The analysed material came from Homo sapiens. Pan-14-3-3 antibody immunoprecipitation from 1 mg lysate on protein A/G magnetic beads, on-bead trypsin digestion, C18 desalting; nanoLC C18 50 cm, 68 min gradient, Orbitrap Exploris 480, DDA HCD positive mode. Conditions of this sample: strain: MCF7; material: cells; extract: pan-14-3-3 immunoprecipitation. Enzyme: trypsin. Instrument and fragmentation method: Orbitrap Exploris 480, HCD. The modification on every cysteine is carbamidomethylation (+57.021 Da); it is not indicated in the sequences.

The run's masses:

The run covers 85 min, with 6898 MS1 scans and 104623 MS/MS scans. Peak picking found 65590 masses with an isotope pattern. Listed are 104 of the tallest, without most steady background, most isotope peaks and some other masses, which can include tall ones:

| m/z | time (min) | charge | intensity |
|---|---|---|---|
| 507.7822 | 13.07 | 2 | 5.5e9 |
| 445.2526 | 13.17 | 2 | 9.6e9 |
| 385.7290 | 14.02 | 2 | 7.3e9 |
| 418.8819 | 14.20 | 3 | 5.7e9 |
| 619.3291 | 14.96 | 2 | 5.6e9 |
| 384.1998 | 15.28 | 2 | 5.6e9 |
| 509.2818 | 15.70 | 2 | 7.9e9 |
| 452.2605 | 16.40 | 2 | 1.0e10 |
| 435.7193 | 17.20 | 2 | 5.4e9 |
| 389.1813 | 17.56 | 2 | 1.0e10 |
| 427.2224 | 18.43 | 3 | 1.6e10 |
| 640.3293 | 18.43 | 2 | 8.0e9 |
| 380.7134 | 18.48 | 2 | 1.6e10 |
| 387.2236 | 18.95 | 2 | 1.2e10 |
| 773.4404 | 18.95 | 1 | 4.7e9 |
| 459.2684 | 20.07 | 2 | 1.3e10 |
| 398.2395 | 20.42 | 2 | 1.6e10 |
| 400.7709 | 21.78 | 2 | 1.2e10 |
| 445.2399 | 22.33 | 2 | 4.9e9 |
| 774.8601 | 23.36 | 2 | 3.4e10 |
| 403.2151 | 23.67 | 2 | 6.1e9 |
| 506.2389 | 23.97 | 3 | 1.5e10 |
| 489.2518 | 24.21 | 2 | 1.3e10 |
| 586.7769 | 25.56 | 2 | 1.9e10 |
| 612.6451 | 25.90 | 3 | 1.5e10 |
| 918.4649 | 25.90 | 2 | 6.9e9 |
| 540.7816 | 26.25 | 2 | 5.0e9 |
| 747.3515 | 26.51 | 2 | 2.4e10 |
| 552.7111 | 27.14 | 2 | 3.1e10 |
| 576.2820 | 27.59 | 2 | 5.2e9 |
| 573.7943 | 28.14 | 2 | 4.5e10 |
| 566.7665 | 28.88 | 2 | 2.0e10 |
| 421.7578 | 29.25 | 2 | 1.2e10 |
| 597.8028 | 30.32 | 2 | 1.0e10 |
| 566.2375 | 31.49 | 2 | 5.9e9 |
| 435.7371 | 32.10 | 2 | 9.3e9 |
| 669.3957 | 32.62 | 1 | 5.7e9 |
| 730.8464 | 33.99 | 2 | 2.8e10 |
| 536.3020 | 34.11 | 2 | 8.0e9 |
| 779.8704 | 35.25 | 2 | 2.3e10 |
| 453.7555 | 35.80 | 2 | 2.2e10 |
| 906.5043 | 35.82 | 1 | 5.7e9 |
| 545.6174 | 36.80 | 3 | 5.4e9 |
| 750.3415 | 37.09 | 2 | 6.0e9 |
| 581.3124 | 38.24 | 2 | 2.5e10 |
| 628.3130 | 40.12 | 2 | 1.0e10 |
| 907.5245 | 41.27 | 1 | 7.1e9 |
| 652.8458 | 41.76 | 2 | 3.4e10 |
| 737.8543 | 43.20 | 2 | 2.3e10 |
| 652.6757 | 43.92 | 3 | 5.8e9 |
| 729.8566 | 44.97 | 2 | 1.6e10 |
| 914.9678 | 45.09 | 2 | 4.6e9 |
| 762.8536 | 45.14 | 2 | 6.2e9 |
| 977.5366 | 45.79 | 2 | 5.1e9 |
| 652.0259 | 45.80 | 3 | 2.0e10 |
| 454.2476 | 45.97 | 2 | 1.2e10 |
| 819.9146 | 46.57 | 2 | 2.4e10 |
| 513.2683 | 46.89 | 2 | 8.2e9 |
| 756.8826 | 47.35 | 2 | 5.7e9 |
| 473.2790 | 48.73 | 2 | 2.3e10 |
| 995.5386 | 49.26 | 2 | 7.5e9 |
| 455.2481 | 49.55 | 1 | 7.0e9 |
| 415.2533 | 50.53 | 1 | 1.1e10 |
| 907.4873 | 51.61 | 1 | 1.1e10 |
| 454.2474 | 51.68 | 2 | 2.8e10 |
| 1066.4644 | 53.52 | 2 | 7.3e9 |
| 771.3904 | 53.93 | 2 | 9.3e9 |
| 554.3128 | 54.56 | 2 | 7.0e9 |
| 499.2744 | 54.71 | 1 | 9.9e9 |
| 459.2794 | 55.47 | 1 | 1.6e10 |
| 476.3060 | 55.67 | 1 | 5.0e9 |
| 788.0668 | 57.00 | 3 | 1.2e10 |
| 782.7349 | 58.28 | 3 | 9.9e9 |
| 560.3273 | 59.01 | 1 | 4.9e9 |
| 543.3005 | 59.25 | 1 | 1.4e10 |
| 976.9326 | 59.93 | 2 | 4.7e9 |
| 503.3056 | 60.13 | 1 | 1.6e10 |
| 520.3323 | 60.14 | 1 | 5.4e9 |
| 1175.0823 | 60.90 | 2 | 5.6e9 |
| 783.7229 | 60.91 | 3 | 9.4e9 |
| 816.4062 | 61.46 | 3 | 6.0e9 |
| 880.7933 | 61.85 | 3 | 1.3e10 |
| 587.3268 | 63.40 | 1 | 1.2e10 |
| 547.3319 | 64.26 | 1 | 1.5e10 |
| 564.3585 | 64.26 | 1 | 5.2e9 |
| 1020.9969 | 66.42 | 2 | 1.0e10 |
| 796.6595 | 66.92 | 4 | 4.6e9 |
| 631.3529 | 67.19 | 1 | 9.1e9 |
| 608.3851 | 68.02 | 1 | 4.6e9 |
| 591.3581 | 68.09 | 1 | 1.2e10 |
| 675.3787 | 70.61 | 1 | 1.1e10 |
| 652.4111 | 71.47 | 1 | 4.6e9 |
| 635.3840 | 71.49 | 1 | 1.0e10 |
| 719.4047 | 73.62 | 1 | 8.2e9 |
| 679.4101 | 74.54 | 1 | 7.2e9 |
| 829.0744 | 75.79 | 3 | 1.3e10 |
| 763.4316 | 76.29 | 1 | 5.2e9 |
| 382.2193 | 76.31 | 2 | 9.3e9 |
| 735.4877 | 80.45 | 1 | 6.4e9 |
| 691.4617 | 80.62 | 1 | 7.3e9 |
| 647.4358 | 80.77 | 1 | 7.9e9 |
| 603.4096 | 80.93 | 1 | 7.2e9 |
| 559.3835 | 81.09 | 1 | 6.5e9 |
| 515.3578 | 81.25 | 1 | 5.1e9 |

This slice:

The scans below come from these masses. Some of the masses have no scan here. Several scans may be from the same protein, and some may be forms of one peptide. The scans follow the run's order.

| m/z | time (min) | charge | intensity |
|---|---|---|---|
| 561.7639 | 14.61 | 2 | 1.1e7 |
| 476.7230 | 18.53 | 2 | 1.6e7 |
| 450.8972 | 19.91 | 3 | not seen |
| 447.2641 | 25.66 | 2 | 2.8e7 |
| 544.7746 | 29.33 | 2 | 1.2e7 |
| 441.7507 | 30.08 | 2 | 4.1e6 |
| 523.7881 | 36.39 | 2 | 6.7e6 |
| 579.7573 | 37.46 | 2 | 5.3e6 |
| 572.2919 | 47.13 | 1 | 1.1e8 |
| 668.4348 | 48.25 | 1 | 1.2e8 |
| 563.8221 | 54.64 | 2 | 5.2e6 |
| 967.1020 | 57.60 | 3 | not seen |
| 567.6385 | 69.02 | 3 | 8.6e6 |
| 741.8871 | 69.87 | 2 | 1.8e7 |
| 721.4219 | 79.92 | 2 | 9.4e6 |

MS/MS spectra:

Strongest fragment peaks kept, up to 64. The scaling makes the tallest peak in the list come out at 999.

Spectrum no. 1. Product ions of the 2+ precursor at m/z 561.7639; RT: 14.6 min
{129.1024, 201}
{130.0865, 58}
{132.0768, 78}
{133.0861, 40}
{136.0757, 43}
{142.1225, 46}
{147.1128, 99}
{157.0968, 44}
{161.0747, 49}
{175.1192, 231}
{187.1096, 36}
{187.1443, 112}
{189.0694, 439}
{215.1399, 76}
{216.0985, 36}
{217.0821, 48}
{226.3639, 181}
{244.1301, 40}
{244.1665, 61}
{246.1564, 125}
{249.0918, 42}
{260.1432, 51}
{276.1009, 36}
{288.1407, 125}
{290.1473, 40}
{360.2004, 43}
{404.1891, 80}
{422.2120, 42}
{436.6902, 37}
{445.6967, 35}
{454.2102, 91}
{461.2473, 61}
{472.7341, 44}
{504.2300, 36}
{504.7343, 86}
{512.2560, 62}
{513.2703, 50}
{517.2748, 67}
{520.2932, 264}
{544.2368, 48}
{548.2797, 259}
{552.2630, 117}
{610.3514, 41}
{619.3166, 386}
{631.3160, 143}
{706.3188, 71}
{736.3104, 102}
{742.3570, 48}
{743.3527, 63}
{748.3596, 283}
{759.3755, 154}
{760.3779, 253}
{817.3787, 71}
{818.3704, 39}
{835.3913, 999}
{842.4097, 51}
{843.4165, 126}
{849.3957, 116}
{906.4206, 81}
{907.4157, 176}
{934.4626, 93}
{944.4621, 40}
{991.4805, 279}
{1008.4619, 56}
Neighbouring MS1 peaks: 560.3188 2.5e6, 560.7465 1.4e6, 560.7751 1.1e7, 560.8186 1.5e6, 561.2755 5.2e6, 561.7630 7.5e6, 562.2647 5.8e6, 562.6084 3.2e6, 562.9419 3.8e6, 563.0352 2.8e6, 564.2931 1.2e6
Explained peaks: 175.12 [y1], 360.20 [y3], 461.25 [y4], 548.28 [y5], 619.32 [y6], 748.36 [y7], 835.39 [y8], 934.46 [y9], 991.48 [y10], 189.07 [b2], 288.14 [b3], 817.38 [y8-H2O], 818.37 [y8-NH3], 161.07 [a2], 260.14 [a3], 129.10 [int GV-CO], 157.10 [int GV], 187.11 [int VS], 217.08 [int SE], 244.13 [int GVS]
Possible identities:
  MGVSEASTGQR | confident
Protein: Oxysterol-binding protein-related protein 7 (OSBPL7, Q9BZF2)
Looks chimeric with: ITM(ox)QNLNDR (2+, m/z 560.77): 215.14 [b2], 290.15 [y2], 404.19 [y3], 517.27 [y4], 631.32 [y5], 759.38 [y6]

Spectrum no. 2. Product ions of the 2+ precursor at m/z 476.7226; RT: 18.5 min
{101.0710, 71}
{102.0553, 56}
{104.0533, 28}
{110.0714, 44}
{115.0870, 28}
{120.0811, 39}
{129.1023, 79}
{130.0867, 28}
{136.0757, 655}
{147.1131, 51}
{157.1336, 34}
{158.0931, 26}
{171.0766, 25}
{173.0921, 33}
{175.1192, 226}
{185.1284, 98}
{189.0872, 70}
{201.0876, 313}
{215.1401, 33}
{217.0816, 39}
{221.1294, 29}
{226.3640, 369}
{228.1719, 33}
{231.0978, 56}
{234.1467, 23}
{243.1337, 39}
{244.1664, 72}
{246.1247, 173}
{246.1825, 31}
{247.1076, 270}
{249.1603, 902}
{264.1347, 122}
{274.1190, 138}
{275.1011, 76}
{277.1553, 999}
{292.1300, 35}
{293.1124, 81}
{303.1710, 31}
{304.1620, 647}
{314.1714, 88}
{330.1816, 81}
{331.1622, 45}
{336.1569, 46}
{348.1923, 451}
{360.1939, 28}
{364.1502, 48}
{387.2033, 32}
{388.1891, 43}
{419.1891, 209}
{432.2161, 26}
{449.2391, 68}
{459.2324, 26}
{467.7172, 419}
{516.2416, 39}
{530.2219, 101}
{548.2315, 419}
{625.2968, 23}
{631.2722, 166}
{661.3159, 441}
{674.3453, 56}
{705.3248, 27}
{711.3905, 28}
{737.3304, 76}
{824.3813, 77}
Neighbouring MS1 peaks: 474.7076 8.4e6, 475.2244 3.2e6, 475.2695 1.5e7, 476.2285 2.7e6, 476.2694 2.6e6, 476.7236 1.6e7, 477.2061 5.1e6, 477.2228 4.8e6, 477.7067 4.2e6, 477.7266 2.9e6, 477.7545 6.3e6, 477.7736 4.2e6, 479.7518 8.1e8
Explained peaks: 175.12 [y1], 304.16 [y2], 419.19 [y3], 548.23 [y4], 661.32 [y5], 331.16 [y5^2], 824.38 [y6], 292.13 [b2], 158.09 [y1-NH3], 530.22 [y4-H2O], 274.12 [b2-H2O], 275.10 [b2-NH3], 387.20 [b3-H2O], 388.19 [b3-NH3], 516.24 [b4-H2O], 631.27 [b5-H2O], 101.07 [a1], 264.13 [a2], 467.72 [parent-H2O^2], 215.14 [int LE-CO], 243.13 [int LE], 249.16 [int YL-CO], 277.16 [int YL], 102.06 [imm(E)], 136.08 [imm(Y)]
Possible identities:
  QYLEDER | confident
Protein: CUE domain-containing protein 1 (CUEDC1, Q9NWM3)

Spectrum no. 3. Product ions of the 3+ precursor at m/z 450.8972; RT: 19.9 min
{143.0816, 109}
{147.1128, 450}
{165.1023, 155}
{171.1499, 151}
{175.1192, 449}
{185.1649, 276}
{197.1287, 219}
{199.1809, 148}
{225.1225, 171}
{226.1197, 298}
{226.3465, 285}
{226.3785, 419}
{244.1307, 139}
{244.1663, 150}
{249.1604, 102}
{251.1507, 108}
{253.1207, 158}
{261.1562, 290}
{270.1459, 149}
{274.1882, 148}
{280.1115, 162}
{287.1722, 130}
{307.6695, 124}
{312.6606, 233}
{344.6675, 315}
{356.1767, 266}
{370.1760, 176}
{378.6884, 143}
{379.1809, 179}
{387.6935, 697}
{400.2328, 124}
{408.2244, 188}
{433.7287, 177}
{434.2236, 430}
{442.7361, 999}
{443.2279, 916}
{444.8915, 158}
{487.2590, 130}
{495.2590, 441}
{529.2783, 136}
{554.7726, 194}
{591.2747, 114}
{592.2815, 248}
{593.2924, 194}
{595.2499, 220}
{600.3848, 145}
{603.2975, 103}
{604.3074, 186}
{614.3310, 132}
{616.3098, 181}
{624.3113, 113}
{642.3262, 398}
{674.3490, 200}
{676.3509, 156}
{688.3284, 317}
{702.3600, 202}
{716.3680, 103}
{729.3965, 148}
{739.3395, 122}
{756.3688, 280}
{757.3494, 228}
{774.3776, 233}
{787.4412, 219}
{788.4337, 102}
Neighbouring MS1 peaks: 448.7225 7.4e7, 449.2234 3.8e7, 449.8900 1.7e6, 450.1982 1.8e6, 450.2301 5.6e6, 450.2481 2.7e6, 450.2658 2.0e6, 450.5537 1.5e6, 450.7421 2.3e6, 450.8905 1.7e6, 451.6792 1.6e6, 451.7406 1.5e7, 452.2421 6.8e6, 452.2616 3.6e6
Explained peaks: 175.12 [y1], 400.23 [y3], 487.26 [y4], 244.13 [y4^2], 616.31 [y5], 729.40 [y6], 433.73 [y7^2], 603.30 [y10-NH3^2], 444.89 [parent-H2O^3]
Possible identities:
  QQDLHLESPQR | leaning
Protein: Coiled-coil domain-containing protein 86 (CCDC86, Q9H6F5), if the peptide is right

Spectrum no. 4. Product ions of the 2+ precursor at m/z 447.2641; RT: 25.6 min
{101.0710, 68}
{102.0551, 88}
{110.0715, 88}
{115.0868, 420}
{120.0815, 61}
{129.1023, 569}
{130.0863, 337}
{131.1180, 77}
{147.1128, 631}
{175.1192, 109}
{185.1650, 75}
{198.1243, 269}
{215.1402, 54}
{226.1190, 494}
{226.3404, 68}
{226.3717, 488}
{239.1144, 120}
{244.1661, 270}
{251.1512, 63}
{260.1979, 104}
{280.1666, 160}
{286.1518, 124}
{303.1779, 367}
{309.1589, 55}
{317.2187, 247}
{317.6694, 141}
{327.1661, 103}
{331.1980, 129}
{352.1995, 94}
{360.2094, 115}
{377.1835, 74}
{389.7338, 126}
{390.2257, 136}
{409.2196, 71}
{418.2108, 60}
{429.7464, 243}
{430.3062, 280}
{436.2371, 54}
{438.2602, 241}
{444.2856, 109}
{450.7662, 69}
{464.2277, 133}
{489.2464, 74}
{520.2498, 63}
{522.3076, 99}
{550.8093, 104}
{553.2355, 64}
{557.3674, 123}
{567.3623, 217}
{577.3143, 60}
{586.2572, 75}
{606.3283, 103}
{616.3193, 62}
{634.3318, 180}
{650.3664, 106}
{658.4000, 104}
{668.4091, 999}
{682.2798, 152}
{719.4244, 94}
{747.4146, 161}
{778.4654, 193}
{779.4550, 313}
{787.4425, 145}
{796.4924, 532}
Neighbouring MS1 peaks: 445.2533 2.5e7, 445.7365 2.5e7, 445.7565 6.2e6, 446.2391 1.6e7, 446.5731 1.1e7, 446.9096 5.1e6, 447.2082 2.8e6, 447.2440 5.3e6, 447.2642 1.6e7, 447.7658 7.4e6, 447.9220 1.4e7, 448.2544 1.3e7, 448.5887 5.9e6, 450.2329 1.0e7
Explained peaks: no ion series assigned
Possible identities: unknown

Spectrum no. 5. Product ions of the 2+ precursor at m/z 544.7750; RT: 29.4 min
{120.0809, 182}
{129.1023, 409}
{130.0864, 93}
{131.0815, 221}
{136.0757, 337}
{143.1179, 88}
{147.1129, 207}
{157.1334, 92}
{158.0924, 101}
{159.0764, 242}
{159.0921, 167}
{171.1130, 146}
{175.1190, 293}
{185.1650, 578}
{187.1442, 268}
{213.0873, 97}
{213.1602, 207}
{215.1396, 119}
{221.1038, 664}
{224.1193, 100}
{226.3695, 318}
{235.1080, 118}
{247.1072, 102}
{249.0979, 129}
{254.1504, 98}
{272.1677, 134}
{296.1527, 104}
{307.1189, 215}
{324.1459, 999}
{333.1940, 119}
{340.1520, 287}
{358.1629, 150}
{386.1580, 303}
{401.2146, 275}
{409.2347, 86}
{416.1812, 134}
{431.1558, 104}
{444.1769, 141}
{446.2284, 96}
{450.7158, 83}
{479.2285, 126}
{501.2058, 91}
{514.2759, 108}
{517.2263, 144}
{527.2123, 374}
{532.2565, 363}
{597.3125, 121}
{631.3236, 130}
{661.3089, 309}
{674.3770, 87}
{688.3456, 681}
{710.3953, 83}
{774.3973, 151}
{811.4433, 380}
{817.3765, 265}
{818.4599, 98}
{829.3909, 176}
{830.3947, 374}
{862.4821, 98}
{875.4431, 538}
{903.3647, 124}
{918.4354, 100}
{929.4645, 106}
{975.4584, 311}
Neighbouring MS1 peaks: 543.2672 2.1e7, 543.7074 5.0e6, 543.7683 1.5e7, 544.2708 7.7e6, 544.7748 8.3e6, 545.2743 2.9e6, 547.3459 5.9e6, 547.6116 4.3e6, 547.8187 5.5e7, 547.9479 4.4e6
Explained peaks: 175.12 [y1], 401.21 [y3], 532.26 [y4], 631.32 [y5], 918.44 [y8], 975.46 [y9], 171.11 [b2], 158.09 [y1-NH3], 450.72 [y8-H2O^2], 479.23 [y9-H2O^2], 254.15 [b3-H2O], 143.12 [a2]
Possible identities:
  LGTEGVMPER | confident
Protein: Oxysterol-binding protein-related protein 7 (OSBPL7, Q9BZF2)

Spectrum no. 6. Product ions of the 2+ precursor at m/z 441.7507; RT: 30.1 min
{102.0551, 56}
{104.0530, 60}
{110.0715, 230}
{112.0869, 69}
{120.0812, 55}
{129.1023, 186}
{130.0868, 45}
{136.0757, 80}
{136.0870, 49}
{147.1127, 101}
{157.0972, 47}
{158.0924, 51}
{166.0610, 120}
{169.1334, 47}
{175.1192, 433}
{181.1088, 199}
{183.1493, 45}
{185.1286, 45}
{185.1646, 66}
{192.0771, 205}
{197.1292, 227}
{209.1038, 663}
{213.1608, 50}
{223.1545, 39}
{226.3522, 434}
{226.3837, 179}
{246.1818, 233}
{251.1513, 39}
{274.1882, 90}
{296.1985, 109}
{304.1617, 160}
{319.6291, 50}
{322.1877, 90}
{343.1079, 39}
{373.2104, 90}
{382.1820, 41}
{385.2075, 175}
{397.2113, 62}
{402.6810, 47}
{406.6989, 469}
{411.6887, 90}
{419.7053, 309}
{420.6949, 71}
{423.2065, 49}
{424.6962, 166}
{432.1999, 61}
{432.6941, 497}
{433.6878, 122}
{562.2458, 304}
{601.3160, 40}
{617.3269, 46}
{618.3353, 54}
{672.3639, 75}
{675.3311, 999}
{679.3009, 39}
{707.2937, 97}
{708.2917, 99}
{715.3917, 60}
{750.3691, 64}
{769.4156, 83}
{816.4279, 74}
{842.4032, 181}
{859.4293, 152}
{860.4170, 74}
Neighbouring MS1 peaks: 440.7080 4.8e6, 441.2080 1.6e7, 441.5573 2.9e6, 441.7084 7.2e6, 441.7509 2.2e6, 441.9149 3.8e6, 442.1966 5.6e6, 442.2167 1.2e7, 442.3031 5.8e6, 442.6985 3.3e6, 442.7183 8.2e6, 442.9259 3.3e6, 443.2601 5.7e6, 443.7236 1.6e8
Explained peaks: 147.11 [y1], 373.21 [y3], 601.32 [y5], 672.36 [y6], 769.42 [y7], 385.21 [y7^2], 129.10 [y1-H2O], 130.09 [y1-NH3], 183.15 [a2], 102.06 [imm(E)]
Possible identities:
  IPALDPEK | fairly confident
Protein: Receptor tyrosine-protein kinase erbB-3 (ERBB3, P21860)

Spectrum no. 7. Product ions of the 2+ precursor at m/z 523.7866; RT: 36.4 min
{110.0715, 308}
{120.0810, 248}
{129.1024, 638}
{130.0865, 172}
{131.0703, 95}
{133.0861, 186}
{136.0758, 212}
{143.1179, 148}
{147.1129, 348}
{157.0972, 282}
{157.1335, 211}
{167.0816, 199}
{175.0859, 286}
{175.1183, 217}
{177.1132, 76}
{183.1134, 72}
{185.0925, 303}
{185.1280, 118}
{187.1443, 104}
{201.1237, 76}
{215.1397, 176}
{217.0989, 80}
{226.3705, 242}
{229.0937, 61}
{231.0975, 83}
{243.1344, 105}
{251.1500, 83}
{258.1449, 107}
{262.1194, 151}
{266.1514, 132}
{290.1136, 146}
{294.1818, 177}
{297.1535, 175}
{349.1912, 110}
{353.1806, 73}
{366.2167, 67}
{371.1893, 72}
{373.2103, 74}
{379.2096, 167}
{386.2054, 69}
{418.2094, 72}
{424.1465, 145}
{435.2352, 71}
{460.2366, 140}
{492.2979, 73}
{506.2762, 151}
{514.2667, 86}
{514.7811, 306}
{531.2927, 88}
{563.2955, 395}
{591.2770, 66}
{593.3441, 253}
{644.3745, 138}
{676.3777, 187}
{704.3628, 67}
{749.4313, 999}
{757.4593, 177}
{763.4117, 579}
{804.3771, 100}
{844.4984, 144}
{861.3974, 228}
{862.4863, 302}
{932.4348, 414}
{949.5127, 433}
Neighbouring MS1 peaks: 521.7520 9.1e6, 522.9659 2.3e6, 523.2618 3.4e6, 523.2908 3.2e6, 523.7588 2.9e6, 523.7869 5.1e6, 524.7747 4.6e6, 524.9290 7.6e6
Explained peaks: 175.12 [y1], 435.24 [y3], 506.28 [y4], 563.30 [y5], 676.38 [y6], 763.41 [y7], 862.49 [y8], 949.51 [y9], 185.09 [b2], 371.19 [b4], 418.21 [y3-NH3], 373.21 [y7-H2O^2], 167.08 [b2-H2O], 266.15 [b3-H2O], 353.18 [b4-H2O], 157.10 [a2], 514.78 [parent-H2O^2], 258.14 [int SLG], 136.08 [imm(Y)]
Possible identities:
  PSVSLGAPYR | confident
Protein: RNA-binding protein 14 (RBM14, Q96PK6)

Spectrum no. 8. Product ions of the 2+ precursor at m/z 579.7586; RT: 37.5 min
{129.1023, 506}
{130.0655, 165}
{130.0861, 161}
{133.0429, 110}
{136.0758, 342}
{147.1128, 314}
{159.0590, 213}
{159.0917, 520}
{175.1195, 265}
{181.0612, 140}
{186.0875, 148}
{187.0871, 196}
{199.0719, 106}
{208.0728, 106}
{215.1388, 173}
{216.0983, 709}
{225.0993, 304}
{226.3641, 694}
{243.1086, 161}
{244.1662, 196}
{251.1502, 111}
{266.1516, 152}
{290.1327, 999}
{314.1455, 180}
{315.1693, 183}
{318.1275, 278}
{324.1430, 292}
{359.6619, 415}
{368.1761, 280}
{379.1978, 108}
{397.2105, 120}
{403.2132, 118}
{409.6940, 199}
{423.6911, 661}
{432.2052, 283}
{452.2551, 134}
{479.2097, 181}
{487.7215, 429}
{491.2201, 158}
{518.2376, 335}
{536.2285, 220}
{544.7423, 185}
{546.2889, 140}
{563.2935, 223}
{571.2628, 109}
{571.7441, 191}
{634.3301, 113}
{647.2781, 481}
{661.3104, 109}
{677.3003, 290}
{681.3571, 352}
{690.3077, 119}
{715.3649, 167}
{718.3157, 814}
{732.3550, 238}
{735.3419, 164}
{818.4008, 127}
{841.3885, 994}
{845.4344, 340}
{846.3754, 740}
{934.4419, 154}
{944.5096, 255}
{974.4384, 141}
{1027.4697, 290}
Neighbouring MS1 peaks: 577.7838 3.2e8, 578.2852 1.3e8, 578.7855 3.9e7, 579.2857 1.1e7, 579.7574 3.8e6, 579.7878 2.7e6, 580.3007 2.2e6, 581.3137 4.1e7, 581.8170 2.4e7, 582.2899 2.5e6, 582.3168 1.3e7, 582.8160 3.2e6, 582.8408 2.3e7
Explained peaks: 147.11 [y1], 452.26 [y4], 681.36 [y6], 841.39 [y7], 1027.47 [y8], 318.13 [b2], 129.10 [y1-H2O], 130.09 [y1-NH3], 290.13 [a2], 133.04 [imm(C(cam))], 159.09 [imm(W)]
Possible identities:
  MWCTQSFAK | confident
Protein: Oxysterol-binding protein-related protein 7 (OSBPL7, Q9BZF2)

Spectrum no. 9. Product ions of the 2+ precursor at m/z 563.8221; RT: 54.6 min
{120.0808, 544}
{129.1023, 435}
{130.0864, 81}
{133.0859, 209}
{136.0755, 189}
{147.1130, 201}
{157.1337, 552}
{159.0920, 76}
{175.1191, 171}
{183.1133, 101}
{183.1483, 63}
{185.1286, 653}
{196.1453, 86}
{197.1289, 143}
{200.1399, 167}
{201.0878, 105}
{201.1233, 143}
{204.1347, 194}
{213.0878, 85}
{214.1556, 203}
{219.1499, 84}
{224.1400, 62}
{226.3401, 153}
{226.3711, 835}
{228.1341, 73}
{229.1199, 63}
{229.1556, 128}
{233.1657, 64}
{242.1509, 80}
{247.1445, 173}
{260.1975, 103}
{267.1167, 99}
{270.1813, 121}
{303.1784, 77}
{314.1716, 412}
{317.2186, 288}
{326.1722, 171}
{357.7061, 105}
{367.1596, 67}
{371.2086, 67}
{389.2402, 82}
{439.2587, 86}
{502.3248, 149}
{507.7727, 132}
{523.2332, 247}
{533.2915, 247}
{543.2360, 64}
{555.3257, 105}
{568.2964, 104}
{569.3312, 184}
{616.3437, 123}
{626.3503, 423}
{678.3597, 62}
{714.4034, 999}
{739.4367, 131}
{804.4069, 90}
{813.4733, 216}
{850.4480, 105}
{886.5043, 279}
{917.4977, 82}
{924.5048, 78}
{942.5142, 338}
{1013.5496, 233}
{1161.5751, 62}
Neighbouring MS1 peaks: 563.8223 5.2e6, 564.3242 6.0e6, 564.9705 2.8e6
Explained peaks: 147.11 [y1], 389.24 [y3], 502.32 [y4], 714.40 [y6], 357.71 [y6^2], 813.47 [y7], 942.51 [y8], 1013.55 [y9], 185.13 [b2], 314.17 [b3], 129.10 [y1-H2O], 130.09 [y1-NH3], 924.50 [y8-H2O], 157.13 [a2], 326.17 [int EVP], 439.26 [int PDLL], 568.30 [int PDLLE]
Possible identities:
  LAEVPDLLEK | confident
Protein: Receptor tyrosine-protein kinase erbB-3 (ERBB3, P21860)

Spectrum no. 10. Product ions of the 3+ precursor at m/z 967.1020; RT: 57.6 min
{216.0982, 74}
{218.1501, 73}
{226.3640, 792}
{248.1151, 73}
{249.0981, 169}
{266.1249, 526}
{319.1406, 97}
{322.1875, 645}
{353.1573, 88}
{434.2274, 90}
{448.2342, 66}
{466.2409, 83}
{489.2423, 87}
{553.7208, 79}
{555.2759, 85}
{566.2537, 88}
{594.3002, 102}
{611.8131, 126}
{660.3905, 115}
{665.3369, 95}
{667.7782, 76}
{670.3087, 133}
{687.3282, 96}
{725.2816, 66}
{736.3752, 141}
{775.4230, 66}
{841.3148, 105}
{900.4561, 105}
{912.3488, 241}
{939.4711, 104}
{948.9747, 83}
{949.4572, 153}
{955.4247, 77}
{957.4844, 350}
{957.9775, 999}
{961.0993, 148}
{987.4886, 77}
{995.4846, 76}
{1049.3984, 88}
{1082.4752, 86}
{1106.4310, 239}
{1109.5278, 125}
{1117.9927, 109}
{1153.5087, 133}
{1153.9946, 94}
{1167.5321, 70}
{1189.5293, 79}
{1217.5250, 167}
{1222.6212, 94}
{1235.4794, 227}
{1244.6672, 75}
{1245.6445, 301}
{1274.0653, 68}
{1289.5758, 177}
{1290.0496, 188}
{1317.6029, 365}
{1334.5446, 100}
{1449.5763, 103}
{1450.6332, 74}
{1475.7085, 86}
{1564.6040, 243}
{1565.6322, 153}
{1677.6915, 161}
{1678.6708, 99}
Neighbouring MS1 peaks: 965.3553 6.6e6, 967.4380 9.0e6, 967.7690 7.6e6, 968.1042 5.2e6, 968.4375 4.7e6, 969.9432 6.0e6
Explained peaks: 322.19 [y2], 566.25 [y4], 841.31 [y6], 912.35 [y7], 1049.40 [y8], 1106.43 [y9], 553.72 [y9^2], 1235.48 [y10], 1334.54 [y11], 667.78 [y11^2], 1449.58 [y12], 725.28 [y12^2], 1564.60 [y13], 1677.69 [y14], 1082.48 [y19^2], 1117.99 [y20^2], 1153.51 [y21^2], 1217.53 [y23^2], 1274.07 [y24^2], 1317.60 [y25^2], 266.12 [b2], 353.16 [b3], 466.24 [b4], 594.30 [b6], 665.34 [b7], 736.38 [b8], 995.48 [b11], 1109.53 [b12], 555.28 [b12^2], 1222.62 [b13], 611.81 [b13^2], 1167.53 [b23^2], 1289.58 [b25^2], 248.12 [b2-H2O], 249.10 [b2-NH3], 448.23 [b4-H2O], 489.24 [b11-H2O^2], 961.10 [parent-H2O^3], 216.10 [int QS]
Possible identities:
  HQSLGAAASTANLLDDVEGHACDEDFR | confident
Protein: CUE domain-containing protein 1 (CUEDC1, Q9NWM3)

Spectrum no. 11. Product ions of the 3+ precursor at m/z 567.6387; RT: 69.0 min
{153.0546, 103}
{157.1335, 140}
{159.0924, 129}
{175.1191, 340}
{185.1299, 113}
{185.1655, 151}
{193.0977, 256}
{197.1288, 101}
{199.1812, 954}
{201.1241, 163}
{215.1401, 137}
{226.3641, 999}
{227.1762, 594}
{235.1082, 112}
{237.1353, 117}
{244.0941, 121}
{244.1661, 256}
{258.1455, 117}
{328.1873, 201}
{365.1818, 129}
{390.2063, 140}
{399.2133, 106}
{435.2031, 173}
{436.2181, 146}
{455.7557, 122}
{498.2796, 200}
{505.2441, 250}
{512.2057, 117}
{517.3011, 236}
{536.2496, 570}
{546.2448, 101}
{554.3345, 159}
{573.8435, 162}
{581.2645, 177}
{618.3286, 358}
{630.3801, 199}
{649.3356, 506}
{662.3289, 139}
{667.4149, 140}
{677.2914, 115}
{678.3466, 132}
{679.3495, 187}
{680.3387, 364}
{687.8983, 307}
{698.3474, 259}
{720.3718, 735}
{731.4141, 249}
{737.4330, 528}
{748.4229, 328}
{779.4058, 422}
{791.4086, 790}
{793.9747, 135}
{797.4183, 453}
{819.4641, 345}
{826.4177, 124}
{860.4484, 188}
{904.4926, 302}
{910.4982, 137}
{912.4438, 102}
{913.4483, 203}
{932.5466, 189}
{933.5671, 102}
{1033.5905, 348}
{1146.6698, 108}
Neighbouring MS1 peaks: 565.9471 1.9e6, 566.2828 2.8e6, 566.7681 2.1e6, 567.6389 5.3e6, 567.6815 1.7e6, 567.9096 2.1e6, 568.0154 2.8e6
Explained peaks: 175.12 [y1], 435.20 [y3], 536.25 [y4], 649.34 [y5], 720.37 [y6], 791.41 [y7], 904.49 [y8], 237.14 [b2], 698.35 [b7], 797.42 [b8], 399.21 [b8^2], 910.50 [b9], 455.76 [b9^2], 680.34 [b7-H2O], 779.41 [b8-H2O], 390.21 [b8-H2O^2]
Possible identities:
  VHSSLSSVLAALTMER | confident
Protein: Oxysterol-binding protein-related protein 7 (OSBPL7, Q9BZF2)

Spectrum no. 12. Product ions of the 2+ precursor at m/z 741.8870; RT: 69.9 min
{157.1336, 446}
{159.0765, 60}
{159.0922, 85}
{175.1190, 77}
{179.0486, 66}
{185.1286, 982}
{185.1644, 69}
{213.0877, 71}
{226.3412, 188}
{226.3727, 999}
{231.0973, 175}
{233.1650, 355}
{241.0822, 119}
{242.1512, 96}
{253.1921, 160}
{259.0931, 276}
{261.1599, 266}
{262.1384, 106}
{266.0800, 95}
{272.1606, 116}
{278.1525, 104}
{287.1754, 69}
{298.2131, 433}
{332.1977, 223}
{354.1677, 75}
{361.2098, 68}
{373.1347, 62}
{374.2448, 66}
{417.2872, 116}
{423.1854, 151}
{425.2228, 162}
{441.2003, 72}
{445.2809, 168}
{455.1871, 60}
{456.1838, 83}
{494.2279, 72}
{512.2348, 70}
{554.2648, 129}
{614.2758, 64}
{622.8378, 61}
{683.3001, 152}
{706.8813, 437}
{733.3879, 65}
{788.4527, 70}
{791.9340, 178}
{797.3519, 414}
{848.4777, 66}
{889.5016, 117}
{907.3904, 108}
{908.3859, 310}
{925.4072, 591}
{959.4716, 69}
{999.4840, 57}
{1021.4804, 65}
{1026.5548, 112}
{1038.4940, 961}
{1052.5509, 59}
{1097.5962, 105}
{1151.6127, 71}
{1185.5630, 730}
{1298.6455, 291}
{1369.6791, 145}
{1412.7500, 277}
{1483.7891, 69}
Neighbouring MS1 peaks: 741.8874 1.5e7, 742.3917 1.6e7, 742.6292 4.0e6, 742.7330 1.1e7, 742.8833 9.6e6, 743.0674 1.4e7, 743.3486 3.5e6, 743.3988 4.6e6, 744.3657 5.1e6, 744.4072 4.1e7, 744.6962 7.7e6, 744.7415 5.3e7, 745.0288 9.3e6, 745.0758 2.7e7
Explained peaks: 278.15 [y2], 425.22 [y3], 554.26 [y4], 797.35 [y6], 925.41 [y7], 1038.49 [y8], 1185.56 [y9], 1298.65 [y10], 1369.68 [y11], 185.13 [b2], 298.21 [b3], 445.28 [b4], 907.39 [y7-H2O], 908.39 [y7-NH3], 157.13 [a2], 417.29 [a4], 233.17 [int LF-CO], 242.15 [int LQ], 261.16 [int LF], 332.20 [int ALF], 373.13 [int NEE], 374.24 [int LFL]
Possible identities:
  IALFLQNEEFMK | confident
Protein: CUE domain-containing protein 1 (CUEDC1, Q9NWM3)
Looks chimeric with: EELSALVAPAFAHTSQVLVDK (3+, m/z 742.40): 259.09 [b2], 262.14 [y2], 361.21 [y3], 788.45 [y7], 889.50 [y8], 1026.55 [y9], 1097.60 [y10], 1412.75 [y13], 1483.79 [y14]

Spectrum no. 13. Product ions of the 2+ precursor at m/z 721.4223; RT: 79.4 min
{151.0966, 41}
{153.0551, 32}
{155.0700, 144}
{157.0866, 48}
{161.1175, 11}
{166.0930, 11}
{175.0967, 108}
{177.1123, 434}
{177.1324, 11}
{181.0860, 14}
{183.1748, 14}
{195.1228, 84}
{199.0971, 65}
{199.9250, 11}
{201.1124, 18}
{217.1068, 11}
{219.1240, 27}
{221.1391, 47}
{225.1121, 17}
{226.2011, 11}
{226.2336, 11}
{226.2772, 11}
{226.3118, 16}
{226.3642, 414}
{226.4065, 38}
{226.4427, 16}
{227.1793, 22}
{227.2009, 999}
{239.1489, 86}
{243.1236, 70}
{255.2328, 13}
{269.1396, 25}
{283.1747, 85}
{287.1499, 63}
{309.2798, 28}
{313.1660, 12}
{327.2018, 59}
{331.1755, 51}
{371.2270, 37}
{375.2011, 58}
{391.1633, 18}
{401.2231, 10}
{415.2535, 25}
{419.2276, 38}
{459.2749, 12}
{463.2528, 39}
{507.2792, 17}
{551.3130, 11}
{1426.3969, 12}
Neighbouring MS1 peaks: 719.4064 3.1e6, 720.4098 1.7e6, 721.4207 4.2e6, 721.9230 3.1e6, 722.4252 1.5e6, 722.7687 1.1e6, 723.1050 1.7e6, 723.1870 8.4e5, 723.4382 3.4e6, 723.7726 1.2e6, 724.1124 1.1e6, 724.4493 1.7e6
Explained peaks: no ion series assigned
Possible identities: no confident match

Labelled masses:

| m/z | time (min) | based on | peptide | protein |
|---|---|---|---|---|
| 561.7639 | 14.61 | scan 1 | MGVSEASTGQR | OSBPL7 |
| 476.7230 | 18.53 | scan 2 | QYLEDER | CUEDC1 |
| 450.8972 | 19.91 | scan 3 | QQDLHLESPQR (uncertain) | CCDC86, if the peptide is right |
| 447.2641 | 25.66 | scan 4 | no label | - |
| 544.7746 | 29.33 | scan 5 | LGTEGVMPER | OSBPL7 |
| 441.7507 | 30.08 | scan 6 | IPALDPEK | ERBB3 |
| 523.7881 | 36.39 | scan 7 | PSVSLGAPYR | RBM14 |
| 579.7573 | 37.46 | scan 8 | MWCTQSFAK | OSBPL7 |
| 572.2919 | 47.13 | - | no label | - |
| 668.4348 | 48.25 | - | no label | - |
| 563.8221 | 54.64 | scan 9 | LAEVPDLLEK | ERBB3 |
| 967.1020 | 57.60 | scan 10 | HQSLGAAASTANLLDDVEGHACDEDFR | CUEDC1 |
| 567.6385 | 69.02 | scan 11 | VHSSLSSVLAALTMER | OSBPL7 |
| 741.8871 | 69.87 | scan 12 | IALFLQNEEFMK | CUEDC1 |
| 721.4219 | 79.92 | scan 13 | no label | - |

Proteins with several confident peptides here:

- Scans 1, 5, 8 and 11: 4 peptides of Oxysterol-binding protein-related protein 7 (OSBPL7, Q9BZF2). These scans cover residues 40-49, 251-259, 310-325 and 340-350 of its 842 residues.
- Scans 2, 10 and 12: 3 peptides of CUE domain-containing protein 1 (CUEDC1, Q9NWM3). These scans cover residues 229-247 and 343-369 of its 386 residues.
- Scans 6 and 9: 2 peptides of Receptor tyrosine-protein kinase erbB-3 (ERBB3, P21860). These scans cover residues 376-383 and 917-926 of its 1342 residues.